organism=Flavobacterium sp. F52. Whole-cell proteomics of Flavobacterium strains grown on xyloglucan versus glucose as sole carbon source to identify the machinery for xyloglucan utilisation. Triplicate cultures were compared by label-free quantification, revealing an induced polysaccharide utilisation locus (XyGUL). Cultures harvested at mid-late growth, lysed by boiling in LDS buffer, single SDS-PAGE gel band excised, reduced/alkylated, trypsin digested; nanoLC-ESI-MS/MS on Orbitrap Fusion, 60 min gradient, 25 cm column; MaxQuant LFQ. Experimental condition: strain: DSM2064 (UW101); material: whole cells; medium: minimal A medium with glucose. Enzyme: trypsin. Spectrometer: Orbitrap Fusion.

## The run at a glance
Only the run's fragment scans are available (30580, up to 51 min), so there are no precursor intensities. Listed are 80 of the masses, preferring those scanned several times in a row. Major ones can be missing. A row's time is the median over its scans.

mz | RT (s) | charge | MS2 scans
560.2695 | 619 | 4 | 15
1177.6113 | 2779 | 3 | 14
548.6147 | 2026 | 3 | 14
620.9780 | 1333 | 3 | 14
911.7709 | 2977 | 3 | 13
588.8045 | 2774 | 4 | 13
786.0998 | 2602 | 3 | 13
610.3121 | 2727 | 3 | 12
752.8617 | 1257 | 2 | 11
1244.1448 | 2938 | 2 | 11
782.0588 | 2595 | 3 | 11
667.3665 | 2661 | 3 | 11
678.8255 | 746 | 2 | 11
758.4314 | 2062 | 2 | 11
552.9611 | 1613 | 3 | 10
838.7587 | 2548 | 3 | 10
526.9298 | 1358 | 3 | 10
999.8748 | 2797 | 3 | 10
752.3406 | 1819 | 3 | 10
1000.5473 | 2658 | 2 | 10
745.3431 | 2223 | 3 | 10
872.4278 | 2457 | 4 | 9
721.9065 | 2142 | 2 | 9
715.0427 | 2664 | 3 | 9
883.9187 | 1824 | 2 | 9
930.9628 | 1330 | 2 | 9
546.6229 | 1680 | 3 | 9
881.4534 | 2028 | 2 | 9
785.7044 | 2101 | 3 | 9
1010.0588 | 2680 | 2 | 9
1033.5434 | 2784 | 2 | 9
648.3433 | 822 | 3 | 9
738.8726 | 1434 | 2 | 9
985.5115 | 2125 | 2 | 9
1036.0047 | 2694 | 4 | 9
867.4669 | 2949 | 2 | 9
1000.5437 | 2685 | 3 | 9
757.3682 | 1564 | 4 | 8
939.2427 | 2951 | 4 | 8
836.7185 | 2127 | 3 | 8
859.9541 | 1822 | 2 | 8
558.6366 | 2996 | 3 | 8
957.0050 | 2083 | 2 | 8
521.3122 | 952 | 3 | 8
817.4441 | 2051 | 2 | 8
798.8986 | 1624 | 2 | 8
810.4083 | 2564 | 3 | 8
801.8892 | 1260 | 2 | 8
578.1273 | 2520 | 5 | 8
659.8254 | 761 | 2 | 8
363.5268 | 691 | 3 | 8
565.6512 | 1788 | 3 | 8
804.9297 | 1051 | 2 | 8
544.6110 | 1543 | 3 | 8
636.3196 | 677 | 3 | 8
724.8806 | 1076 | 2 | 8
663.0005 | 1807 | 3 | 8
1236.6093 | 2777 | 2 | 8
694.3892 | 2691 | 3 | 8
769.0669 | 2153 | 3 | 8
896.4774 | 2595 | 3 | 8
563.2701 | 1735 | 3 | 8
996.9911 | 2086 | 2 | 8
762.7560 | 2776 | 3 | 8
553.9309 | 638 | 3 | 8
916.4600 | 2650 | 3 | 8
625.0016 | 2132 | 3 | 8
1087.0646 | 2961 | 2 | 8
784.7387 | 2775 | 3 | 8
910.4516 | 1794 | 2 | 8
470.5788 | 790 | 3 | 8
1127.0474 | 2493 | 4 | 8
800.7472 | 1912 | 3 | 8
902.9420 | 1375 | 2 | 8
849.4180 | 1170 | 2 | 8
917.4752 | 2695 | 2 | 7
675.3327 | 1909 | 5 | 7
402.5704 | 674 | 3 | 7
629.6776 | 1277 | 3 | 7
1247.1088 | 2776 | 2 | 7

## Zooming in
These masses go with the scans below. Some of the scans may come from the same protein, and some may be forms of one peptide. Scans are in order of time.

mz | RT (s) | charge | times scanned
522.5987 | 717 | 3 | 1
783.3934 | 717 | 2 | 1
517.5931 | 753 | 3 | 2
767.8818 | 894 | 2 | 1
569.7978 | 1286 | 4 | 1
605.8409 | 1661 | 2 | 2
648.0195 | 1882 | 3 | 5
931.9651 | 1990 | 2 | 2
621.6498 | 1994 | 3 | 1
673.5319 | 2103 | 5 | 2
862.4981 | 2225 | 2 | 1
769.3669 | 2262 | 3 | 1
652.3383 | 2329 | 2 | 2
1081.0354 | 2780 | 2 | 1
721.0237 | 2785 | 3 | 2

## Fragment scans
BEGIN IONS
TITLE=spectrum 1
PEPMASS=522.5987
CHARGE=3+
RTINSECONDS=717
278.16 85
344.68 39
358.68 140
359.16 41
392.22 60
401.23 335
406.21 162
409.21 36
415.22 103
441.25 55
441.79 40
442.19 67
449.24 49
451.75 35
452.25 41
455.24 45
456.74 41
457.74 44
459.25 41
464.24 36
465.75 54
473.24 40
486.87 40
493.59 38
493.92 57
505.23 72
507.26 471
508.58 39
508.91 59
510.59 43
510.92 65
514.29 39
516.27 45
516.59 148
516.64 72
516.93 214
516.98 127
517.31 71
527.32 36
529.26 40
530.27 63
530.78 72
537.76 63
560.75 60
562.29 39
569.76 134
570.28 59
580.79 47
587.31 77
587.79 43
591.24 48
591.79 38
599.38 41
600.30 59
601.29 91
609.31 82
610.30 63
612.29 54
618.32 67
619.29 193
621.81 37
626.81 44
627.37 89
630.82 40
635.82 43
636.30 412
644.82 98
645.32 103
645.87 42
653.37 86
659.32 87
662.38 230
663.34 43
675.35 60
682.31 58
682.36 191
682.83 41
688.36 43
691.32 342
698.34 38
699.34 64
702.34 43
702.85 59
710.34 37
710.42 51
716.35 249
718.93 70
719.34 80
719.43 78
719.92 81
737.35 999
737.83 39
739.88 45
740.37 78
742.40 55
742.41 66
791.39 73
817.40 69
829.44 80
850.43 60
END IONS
Plausible peptides: {"SDKKQEITETGAMK": 0.99}
Ions assigned: 358.68: b6(2+); 359.16: int. ETGA; 406.21: y4; 415.22: b7(2+); 441.25: b4-H2O; 455.24: y12(3+); 456.74: b8-H2O(2+); 459.25: b4; 465.75: b8(2+); 507.26: y5; 514.29: int. KKQE; 516.59: prec-H2O(3+); 516.93: prec-NH3(3+); 530.27: b9(2+); 570.28: b5-NH3; 580.79: b10(2+); 587.31: b5; 600.30: b11-H2O(2+); 609.31: b11(2+); 618.32: y11(2+); 635.82: b12-H2O(2+); 636.30: y6; 644.82: b12(2+); 645.32: b12(2+)+i; 682.36: y12(2+); 688.36: a6; 698.34: b6-H2O; 710.34: b13(2+); 716.35: b6; 719.34: y7-H2O; 737.35: y7; 739.88: y13(2+); 829.44: b7; 850.43: y8

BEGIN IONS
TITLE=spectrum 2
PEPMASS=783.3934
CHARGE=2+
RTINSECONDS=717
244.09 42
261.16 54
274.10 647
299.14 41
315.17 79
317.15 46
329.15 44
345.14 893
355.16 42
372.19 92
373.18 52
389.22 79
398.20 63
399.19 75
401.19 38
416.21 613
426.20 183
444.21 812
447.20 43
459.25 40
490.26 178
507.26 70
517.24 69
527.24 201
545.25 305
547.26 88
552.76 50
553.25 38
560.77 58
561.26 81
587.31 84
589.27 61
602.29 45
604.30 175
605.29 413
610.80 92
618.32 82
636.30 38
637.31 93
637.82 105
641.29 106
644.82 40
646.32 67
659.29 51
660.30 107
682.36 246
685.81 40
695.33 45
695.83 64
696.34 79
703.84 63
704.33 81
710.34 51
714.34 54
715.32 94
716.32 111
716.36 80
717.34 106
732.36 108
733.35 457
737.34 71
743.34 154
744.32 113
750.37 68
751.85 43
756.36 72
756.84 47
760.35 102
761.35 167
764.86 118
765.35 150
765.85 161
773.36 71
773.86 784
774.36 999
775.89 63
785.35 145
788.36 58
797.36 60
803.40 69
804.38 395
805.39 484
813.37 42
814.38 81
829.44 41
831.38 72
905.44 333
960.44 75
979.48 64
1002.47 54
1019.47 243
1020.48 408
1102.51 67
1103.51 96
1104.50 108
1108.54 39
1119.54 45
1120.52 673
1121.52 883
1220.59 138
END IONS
The same neutral mass as scan 1, at another charge and at about the same time. Recurring here: that scan's b7, b12(2+), b13(2+), y5, y6, y7, y11(2+) and y12(2+).
Plausible peptides: {"SDKKQEITETGAMK": 0.90}
Ions assigned: 459.25: b4; 507.26: y5; 587.31: b5; 618.32: y11(2+); 636.30: y6; 644.82: b12(2+); 682.36: y12(2+); 710.34: b13(2+); 716.36: b6; 737.34: y7; 829.44: b7; 979.48: y9

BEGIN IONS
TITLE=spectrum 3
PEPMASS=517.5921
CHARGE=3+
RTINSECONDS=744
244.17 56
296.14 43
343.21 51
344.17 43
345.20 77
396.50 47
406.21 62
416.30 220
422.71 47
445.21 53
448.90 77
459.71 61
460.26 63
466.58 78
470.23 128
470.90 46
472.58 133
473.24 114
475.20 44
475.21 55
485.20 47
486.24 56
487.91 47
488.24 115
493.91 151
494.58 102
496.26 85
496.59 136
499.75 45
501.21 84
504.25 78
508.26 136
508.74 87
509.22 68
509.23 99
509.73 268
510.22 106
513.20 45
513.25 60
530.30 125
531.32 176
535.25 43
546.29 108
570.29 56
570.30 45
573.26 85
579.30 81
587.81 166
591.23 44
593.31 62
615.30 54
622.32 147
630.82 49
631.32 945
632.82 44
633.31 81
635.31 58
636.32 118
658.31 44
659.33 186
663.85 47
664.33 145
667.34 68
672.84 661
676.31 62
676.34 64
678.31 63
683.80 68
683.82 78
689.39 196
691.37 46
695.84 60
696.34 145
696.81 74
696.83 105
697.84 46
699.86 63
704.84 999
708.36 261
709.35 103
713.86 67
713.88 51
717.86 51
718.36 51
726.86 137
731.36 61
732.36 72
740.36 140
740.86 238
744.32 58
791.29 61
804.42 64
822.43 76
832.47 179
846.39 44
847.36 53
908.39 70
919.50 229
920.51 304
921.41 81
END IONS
Plausible peptides: {"AAM(+15.99)SDRVDSADKLR": 0.99}
Ions assigned: 345.20: y6(2+); 416.30: y3; 470.23: y12(3+); 475.20: b9(2+); 493.91: y13(3+); 496.26: prec-CH4SO(3+); 496.59: prec-CH4SO(3+)+i; 530.30: y9(2+); 531.32: y4; 579.30: y10-NH3(2+); 587.81: y10(2+); 622.32: y11-H2O(2+); 631.32: y11(2+); 672.84: y12-CH4SO(2+); 689.39: y6; 695.84: y12-H2O(2+); 704.84: y12(2+); 708.36: y13-CH4SO(2+); 731.36: y13-H2O(2+); 740.36: y13(2+); 740.86: y13(2+)+i; 804.42: y7
Likely co-fragmented peptide: VTGHHTPLYSTNPK, 3+, precursor 517.93. Ions: 546.29: y5; 633.31: b6; 709.35: y6; 822.43: y7

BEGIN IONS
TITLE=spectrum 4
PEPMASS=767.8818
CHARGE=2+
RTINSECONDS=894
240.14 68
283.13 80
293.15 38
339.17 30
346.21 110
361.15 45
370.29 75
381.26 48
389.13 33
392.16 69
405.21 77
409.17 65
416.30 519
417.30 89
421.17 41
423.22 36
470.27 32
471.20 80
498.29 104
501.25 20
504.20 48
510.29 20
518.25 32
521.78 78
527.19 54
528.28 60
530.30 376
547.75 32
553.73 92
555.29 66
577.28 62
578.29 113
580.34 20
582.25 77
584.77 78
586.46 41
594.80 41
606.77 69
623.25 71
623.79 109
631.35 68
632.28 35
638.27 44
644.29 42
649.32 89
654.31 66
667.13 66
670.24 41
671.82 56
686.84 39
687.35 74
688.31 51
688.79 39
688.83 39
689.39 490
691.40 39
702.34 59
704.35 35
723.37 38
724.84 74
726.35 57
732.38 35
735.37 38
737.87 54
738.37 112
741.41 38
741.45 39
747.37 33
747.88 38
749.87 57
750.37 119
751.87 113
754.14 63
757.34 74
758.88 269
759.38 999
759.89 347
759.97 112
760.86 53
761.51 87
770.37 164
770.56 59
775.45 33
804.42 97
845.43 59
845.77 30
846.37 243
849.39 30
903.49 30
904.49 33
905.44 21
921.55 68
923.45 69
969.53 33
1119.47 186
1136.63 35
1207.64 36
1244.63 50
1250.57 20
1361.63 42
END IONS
Against scan 3, this peptide measures about 16.01 Da lighter. Shared peaks include scan 3's y3, y6, y7 and y9(2+).
Plausible peptides: {"AAMSDRVDSADKLR": 0.99}
Ions assigned: 361.15: b4; 389.13: int. DSAD; 416.30: y3; 521.78: y9-NH3(2+); 530.30: y9(2+); 632.28: b6; 671.82: b13-H2O(2+); 689.39: y6; 758.88: prec-H2O(2+); 759.38: prec-NH3(2+); 804.42: y7; 846.37: b8; 903.49: y8; 904.49: y8+i; 1119.47: b11; 1244.63: y11-NH3

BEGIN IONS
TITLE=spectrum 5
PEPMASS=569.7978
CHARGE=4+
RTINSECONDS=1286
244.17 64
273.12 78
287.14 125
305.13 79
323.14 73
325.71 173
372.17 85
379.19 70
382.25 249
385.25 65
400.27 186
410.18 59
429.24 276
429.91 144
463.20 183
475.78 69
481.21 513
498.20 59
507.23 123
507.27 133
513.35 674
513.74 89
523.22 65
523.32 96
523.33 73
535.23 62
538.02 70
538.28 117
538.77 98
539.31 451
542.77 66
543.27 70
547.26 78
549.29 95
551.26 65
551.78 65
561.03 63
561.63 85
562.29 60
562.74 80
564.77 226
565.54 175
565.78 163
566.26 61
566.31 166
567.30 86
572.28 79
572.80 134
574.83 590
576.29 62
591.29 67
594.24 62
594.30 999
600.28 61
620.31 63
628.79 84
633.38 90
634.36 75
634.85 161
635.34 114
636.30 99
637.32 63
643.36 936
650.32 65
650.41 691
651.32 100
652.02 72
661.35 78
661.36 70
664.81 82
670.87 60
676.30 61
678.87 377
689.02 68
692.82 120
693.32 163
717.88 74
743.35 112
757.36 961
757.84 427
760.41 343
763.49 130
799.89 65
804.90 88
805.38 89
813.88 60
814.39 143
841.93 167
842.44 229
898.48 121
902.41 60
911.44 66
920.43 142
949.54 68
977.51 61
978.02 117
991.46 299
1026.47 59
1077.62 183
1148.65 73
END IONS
Plausible peptides: {"HGQSAIYYAHAGAGELHLRPK": 0.99}
Ions assigned: 244.17: y2; 273.12: int. GQS; 287.14: int. QSA; 305.13: b3-H2O; 323.14: b3; 325.71: y5(2+); 372.17: int. YAH; 382.25: y6(2+); 400.27: y3; 410.18: b4; 429.24: y12(3+); 463.20: b5-H2O; 481.21: b5; 507.27: y14(3+); 513.35: y4; 535.23: int. YYAH; 539.31: y10(2+); 561.63: y15(3+); 564.77: b10(2+); 565.54: prec-NH3(4+); 566.31: y11-NH3(2+); 574.83: y11(2+); 576.29: b6-H2O; 594.30: b6; 600.28: b11(2+); 628.79: b12(2+); 633.38: y5-NH3; 634.36: y12-H2O(2+); 634.85: y12-NH3(2+); 643.36: y12(2+); 650.41: y5; 652.02: y18(3+); 678.87: y13(2+); 692.82: b14(2+); 693.32: b14(2+)+i; 757.36: b7; 760.41: y14(2+); 763.49: y6; 805.38: b16-NH3(2+); 813.88: b16(2+); 841.93: y15(2+); 842.44: y15(2+)+i; 898.48: y16(2+); 902.41: b8-H2O; 920.43: b8; 949.54: y8; 977.51: y18(2+); 978.02: y18(2+)+i; 991.46: b9; 1077.62: y10; 1148.65: y11

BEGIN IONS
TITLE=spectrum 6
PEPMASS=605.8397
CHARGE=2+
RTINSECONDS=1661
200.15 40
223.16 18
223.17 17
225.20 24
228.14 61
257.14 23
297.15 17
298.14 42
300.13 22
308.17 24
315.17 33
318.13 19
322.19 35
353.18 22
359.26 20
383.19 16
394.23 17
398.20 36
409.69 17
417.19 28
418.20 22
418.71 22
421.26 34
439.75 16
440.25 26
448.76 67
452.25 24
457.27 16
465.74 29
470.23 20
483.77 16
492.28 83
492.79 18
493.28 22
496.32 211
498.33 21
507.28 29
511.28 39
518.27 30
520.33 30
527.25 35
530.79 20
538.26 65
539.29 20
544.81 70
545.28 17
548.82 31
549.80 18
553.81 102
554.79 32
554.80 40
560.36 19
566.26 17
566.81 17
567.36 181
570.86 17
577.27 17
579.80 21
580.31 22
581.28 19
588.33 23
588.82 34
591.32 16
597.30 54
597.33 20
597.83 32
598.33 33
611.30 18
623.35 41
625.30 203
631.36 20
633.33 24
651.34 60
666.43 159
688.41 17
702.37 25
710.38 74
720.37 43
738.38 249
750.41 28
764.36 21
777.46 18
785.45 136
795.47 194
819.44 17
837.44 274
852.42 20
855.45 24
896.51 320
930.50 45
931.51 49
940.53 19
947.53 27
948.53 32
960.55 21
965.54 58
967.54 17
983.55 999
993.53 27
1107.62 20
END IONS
Plausible peptides: {"NISTEVAHLVK": 0.70, "NLSTEVAHLVK": 0.25}
The I/L forms fit the peaks equally well.
Ions assigned (top candidate): 228.14: b2; 297.15: b3-H2O; 298.14: b3-NH3; 308.17: int. VAH; 315.17: b3; 318.13: int. STE; 322.19: int. AHL; 359.26: y3; 398.20: b4-H2O; 418.20: b8-NH3(2+); 421.26: int. VAHL; 439.75: y8-H2O(2+); 440.25: y8-NH3(2+); 448.76: y8(2+); 483.77: y9-NH3(2+); 492.28: y9(2+); 496.32: y4; 527.25: b5-H2O; 548.82: y10(2+); 567.36: y5; 597.33: prec-NH3(2+); 666.43: y6; 777.46: y7-H2O; 795.47: y7; 852.42: b8; 896.51: y8; 965.54: y9-H2O; 983.55: y9

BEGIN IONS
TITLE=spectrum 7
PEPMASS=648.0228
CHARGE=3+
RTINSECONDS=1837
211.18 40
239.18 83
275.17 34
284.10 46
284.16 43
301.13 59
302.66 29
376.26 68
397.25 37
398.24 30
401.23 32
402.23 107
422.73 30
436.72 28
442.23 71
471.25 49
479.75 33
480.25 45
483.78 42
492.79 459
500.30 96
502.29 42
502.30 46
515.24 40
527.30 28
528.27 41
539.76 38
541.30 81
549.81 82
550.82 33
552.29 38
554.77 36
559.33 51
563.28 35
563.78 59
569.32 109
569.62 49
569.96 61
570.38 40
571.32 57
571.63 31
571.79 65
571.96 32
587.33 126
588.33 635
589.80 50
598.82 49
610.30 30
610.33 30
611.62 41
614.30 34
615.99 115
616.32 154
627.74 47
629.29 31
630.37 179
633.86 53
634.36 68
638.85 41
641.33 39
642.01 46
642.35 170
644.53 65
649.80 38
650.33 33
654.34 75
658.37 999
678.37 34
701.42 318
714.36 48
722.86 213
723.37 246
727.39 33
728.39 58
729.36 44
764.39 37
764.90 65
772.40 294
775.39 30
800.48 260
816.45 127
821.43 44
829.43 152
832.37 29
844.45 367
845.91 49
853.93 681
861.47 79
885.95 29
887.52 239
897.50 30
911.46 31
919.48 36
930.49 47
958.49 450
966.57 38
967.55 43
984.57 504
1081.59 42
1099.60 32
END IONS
Plausible peptides: {"RMLVSAWNPSVLPDTKK": 0.50, "RMIVSAWNPSVLPDTKK": 0.50}
The I/L forms fit the peaks equally well.
Ions assigned (top candidate): 376.26: y3; 401.23: b3; 422.73: b7(2+); 442.23: int. PDTK; 479.75: b8(2+); 483.78: y9-H2O(2+); 492.79: y9(2+); 500.30: b4; 528.27: b9(2+); 541.30: y10-NH3(2+); 549.81: y10(2+); 559.33: a5; 563.28: b10-NH3(2+); 569.32: b5-H2O; 571.79: b10(2+); 587.33: b5; 588.33: y5; 630.37: a6; 641.33: b6-NH3; 642.01: prec-H2O(3+); 642.35: prec-NH3(3+); 658.37: b6; 678.37: y12(2+); 701.42: y6; 775.39: b14-NH3(2+); 800.48: y7; 816.45: a7; 844.45: b7; 887.52: y8; 930.49: a8; 958.49: b8; 966.57: y9-H2O; 967.55: y9-NH3; 984.57: y9; 1081.59: y10-NH3

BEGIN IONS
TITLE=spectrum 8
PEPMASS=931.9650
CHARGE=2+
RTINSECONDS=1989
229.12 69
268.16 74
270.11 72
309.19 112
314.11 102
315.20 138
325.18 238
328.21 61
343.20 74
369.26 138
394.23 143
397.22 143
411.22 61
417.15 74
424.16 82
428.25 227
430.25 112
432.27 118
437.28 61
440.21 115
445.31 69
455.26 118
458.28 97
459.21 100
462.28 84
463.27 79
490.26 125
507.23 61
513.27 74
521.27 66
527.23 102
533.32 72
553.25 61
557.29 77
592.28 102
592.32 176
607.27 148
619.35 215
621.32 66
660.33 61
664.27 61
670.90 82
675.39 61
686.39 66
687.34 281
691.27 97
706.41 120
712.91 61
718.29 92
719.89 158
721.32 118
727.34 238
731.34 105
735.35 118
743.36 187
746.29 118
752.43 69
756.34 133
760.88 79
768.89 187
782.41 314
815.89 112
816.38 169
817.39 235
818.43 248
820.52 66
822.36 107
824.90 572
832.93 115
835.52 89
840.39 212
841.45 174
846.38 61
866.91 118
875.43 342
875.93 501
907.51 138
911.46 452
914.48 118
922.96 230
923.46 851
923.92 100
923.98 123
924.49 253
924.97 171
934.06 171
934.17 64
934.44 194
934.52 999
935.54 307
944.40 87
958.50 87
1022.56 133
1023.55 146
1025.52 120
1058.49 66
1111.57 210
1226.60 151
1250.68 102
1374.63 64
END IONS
Plausible peptides: {"ITQFFDSIEYSTQKR": 0.99}
Ions assigned: 315.20: a3; 325.18: b3-H2O; 343.20: b3; 490.26: b4; 619.35: y5; 687.34: y11(2+); 760.88: y12(2+); 782.41: y6; 815.89: y13-H2O(2+); 816.38: y13-NH3(2+); 822.36: b7-NH3; 824.90: y13(2+); 866.91: y14-NH3(2+); 875.43: y14(2+); 875.93: y14(2+)+i; 911.46: y7; 922.96: prec-H2O(2+); 923.46: prec-NH3(2+); 1111.57: y9; 1226.60: y10

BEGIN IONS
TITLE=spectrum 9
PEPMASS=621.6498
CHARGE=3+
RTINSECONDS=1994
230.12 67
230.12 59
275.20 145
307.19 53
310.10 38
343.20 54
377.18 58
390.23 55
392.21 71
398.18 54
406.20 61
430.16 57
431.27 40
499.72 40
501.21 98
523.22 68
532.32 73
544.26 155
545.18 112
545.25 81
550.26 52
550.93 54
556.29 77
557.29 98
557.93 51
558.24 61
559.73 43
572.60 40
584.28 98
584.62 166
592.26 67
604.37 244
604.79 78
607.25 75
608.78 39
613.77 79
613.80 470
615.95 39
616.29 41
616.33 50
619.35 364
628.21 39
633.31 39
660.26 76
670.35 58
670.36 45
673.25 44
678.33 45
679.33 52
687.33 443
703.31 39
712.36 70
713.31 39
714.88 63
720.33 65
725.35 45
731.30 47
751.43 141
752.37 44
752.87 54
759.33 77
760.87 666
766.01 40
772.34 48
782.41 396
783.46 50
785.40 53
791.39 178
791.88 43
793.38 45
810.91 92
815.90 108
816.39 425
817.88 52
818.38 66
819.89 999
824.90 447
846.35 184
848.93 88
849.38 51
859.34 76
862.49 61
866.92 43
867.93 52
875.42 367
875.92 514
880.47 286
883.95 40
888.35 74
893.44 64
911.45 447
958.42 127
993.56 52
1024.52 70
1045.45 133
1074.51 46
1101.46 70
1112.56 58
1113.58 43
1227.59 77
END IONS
The same neutral mass as scan 8, at another charge and at about the same time. The peaks in common include scan 8's b3, y5, y6, y7, y11(2+), y12(2+), y13(2+) and y14(2+).
Plausible peptides: {"ITQFFDSIEYSTQKR": 0.90}
Ions assigned: 343.20: b3; 377.18: int. TQF; 431.27: y3; 532.32: y4; 556.29: y9(2+); 604.79: y10-H2O(2+); 613.80: y10(2+); 619.35: y5; 678.33: y11-H2O(2+); 687.33: y11(2+); 760.87: y12(2+); 782.41: y6; 815.90: y13-H2O(2+); 816.39: y13-NH3(2+); 824.90: y13(2+); 875.42: y14(2+); 875.92: y14(2+)+i; 893.44: y7-H2O; 911.45: y7
Likely co-fragmented peptide: LIGGGEEDTIEFTIDKK, 3+, precursor 622.32. Ions: 275.20: y2; 390.23: y3; 604.37: y5; 751.43: y6; 880.47: y7; 993.56: y8

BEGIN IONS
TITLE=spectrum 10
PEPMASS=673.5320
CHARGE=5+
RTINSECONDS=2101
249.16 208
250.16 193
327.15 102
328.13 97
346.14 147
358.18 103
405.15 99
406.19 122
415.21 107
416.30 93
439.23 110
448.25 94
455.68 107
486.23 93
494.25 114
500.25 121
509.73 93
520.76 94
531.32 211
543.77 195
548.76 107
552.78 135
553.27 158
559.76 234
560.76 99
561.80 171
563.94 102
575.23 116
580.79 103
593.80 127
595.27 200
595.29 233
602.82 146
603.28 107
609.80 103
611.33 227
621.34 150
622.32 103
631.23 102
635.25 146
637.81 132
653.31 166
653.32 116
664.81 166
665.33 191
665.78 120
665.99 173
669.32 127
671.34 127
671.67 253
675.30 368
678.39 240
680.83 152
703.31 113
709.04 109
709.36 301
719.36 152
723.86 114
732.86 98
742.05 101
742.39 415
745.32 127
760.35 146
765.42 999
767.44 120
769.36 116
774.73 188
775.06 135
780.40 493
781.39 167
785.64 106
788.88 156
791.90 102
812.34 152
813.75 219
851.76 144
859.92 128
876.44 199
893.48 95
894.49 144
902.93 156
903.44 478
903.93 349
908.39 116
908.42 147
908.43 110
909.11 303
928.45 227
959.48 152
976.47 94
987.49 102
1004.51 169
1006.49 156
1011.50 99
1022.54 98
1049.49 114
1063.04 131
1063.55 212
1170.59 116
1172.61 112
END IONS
Plausible peptides: {"YLESFGDNVDVLGVHHSTGDVTQQSFDIKR": 0.99}
Ions assigned: 249.16: a2; 406.19: b3; 416.30: y3; 531.32: y4; 552.78: y9-H2O(2+); 561.80: y9(2+); 602.82: y10-NH3(2+); 611.33: y10(2+); 671.34: y18(3+); 671.67: y18(3+)+i; 678.39: y5; 742.05: y20(3+); 765.42: y6; 780.40: y21(3+); 812.34: b7; 859.92: y15(2+); 893.48: y7; 928.45: y16(2+); 1004.51: y8-NH3; 1006.49: y18(2+); 1063.04: y19(2+); 1063.55: y19(2+)+i

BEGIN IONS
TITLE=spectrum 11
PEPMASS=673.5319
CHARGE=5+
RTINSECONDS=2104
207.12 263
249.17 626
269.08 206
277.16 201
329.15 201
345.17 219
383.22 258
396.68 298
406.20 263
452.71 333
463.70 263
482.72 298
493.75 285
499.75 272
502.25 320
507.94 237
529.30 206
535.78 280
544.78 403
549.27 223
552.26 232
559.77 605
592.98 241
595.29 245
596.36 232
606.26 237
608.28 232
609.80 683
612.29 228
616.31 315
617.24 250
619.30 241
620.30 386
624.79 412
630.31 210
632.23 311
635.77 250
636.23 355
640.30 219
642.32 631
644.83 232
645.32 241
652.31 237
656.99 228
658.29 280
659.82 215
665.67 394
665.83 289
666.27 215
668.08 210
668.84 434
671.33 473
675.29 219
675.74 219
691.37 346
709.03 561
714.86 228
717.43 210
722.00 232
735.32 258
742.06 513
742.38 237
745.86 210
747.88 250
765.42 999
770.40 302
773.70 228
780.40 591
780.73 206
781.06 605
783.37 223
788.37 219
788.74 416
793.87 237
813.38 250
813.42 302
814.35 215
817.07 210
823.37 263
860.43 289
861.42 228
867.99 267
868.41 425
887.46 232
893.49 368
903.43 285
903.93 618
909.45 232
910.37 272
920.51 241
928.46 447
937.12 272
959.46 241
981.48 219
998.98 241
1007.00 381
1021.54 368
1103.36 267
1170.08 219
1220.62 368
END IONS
The same precursor as scan 10 and at about the same time. Recurring here: that scan's b3, y6, y7, y16(2+), y18(3+), y20(3+) and y21(3+).
Plausible peptides: {"YLESFGDNVDVLGVHHSTGDVTQQSFDIKR": 0.90}
Ions assigned: 277.16: b2; 383.22: y6(2+); 406.20: b3; 619.30: y16(3+); 640.30: b5; 668.84: y11(2+); 671.33: y18(3+); 709.03: y19(3+); 742.06: y20(3+); 747.88: y13(2+); 765.42: y6; 780.40: y21(3+); 813.42: y22(3+); 893.49: y7; 928.46: y16(2+); 1021.54: y8; 1170.08: y21(2+)

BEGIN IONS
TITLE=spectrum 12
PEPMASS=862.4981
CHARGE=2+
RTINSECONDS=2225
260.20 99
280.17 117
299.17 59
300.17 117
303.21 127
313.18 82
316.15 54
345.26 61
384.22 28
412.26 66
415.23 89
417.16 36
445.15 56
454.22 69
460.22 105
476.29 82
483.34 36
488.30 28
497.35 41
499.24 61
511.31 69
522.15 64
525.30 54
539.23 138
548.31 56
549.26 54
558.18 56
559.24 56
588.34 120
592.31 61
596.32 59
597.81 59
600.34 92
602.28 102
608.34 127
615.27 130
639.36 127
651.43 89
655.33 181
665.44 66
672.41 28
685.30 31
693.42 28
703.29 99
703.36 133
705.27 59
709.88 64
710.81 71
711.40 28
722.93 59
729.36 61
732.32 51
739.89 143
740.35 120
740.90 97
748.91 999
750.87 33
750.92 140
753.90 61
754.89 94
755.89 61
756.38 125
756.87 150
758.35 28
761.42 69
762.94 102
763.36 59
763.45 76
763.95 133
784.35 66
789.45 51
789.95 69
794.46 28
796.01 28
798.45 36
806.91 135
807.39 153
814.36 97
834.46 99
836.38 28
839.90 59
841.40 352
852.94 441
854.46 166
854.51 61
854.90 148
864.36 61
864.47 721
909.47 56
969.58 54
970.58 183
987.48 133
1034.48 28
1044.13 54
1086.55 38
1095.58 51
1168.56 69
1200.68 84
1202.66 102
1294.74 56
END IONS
Plausible peptides: {"AQVLITEPIRDLDIK": 0.90}
Ions assigned: 260.20: y2; 299.17: b3; 412.26: b4; 476.29: y8-H2O(2+); 488.30: y4; 600.34: y10(2+); 762.94: y13(2+); 789.45: b14(2+); 789.95: b14(2+)+i; 834.46: b8-H2O; 854.51: y7-H2O; 969.58: y8; 1294.74: y11-H2O

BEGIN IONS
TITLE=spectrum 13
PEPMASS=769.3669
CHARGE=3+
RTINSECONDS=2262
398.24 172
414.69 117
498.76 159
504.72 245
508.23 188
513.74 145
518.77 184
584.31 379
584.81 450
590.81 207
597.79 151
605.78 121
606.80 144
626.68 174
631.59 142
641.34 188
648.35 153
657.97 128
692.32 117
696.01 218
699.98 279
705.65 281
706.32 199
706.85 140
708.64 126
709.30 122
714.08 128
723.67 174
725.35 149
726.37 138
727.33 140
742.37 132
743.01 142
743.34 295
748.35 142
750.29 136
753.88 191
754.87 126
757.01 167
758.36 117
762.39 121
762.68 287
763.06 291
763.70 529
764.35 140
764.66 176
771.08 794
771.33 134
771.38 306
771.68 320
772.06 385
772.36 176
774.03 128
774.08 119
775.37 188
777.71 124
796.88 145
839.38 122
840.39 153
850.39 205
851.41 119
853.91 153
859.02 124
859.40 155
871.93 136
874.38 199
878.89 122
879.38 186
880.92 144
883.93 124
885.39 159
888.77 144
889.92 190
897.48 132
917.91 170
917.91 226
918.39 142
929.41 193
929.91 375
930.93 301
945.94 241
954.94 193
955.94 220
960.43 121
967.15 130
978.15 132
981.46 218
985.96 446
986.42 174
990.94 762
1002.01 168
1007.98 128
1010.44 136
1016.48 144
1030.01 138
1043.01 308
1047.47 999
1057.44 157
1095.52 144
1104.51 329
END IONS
Plausible peptides: unidentified

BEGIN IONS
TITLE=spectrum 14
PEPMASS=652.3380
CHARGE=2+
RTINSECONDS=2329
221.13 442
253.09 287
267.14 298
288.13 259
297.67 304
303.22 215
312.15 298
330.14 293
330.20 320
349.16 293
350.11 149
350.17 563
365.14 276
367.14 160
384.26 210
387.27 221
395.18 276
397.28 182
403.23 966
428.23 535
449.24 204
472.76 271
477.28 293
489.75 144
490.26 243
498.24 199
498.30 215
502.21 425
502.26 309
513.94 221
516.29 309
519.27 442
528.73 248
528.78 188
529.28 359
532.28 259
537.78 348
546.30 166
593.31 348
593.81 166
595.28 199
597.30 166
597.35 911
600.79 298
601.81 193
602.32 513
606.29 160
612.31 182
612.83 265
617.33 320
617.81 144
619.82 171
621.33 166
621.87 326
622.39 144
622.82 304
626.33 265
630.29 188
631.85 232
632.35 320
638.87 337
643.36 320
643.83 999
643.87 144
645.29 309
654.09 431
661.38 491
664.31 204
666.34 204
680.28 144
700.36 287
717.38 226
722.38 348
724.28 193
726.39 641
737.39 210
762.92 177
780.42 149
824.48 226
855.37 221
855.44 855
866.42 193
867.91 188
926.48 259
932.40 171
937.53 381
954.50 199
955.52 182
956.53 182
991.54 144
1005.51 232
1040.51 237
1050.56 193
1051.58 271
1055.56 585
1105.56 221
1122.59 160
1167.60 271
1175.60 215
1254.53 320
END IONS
Plausible peptides: {"TFTVEEFFKR": 0.99}
Ions assigned: 221.13: a2; 303.22: y2; 350.17: b3; 428.23: y6(2+); 449.24: b4; 519.27: y8-H2O(2+); 597.35: y4; 601.81: y9(2+); 643.83: prec-NH3(2+); 726.39: y5; 855.44: y6; 954.50: y7; 1055.56: y8

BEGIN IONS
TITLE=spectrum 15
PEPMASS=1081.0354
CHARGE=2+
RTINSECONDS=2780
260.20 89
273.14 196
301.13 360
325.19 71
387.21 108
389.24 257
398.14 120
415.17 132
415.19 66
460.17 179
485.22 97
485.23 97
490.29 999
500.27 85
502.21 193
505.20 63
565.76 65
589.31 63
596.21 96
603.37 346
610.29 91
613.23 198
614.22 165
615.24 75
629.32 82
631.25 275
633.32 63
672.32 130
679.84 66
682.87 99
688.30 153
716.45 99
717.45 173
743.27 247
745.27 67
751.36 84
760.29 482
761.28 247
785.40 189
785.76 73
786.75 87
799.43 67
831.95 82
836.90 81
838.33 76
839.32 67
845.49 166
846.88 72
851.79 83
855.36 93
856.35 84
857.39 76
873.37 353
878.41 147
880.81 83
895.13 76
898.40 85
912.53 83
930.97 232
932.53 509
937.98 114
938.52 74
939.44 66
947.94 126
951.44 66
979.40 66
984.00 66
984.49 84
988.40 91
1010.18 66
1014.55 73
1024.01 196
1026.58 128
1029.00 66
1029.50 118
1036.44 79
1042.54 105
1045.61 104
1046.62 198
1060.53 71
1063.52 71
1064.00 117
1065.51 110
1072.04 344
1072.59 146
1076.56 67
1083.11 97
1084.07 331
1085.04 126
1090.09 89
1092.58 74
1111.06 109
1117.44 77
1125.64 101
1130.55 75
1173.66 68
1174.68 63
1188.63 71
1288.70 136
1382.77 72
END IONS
Plausible peptides: {"NWNSEEIDQISELITELK": 0.99}
Ions assigned: 273.14: a2; 301.13: b2; 389.24: y3; 398.14: b3-NH3; 415.17: b3; 460.17: int. NSEE; 490.29: y4; 502.21: b4; 603.37: y5; 613.23: b5-H2O; 614.22: b5-NH3; 631.25: b5; 716.45: y6; 743.27: b6-NH3; 760.29: b6; 845.49: y7; 855.36: b7-H2O; 856.35: b7-NH3; 873.37: b7; 930.97: y16(2+); 932.53: y8; 988.40: b8; 1024.01: y17(2+); 1045.61: y9; 1072.04: prec-H2O(2+); 1173.66: y10; 1288.70: y11

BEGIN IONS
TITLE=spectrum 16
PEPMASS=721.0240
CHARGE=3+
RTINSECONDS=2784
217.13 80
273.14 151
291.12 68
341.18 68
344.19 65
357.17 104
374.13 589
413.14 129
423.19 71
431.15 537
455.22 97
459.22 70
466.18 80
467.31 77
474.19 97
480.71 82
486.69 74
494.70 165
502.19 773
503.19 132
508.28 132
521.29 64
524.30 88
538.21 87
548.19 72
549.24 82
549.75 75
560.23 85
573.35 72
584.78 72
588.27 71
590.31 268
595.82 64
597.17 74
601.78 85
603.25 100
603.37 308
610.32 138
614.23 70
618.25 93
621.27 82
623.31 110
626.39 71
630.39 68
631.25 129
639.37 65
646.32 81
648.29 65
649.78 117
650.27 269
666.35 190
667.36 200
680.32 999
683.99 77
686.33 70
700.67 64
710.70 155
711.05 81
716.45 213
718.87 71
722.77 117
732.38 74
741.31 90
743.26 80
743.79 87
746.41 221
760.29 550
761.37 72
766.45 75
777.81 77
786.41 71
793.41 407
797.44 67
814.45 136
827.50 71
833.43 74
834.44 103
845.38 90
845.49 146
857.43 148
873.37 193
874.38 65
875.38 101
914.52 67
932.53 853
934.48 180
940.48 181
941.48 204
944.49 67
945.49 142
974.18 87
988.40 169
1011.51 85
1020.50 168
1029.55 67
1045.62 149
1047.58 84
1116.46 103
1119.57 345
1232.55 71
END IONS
Same neutral mass as scan 15, in a different charge state and at about the same time. Recurring here: scan 15's b6, b7, b8, y5, y6, y7, y8 and y9.
Plausible peptides: {"NWNSEEIDQISELITELK": 0.99}
Ions assigned: 273.14: a2; 357.17: int. IDQ; 603.25: a5; 603.37: y5; 631.25: b5; 716.45: y6; 743.26: b6-NH3; 760.29: b6; 845.38: a7; 845.49: y7; 873.37: b7; 914.52: y8-H2O; 932.53: y8; 988.40: b8; 1045.62: y9; 1116.46: b9

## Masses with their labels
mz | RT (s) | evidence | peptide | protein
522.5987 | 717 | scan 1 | SDKKQEITETGAMK | -
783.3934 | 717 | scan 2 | SDKKQEITETGAMK | -
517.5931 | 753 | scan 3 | AAM(+15.99)SDRVDSADKLR | -
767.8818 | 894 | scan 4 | AAMSDRVDSADKLR | -
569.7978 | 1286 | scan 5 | HGQSAIYYAHAGAGELHLRPK | D-lactate dehydrogenase (A0A444W4Y5)
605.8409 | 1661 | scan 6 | NISTEVAHLVK (I or L uncertain) | D-lactate dehydrogenase (A0A444W4Y5)
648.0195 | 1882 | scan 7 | RMLVSAWNPSVLPDTKK (I or L uncertain) | thyA2
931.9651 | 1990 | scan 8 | ITQFFDSIEYSTQKR | -
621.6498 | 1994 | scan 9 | ITQFFDSIEYSTQKR | -
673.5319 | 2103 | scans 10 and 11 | YLESFGDNVDVLGVHHSTGDVTQQSFDIKR | -
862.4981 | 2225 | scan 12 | AQVLITEPIRDLDIK | -
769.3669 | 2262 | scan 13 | not assigned | -
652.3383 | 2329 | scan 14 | TFTVEEFFKR | D-lactate dehydrogenase (A0A444W4Y5)
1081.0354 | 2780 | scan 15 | NWNSEEIDQISELITELK | thyA2
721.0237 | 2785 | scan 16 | NWNSEEIDQISELITELK | thyA2

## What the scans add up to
- Scans 5, 6 and 14: 3 peptides of D-lactate dehydrogenase (NU08_0301, A0A444W4Y5, Flavobacterium anhuiense). These scans cover residues 431-451, 465-475 and 838-847 of its 971 residues.
- Scans 7, 15 and 16: 2 peptides of Thymidylate synthase (thyA2, A0AAC9CY41, Flavobacterium anhuiense). These scans cover residues 100-117 and 124-140 of its 283 residues.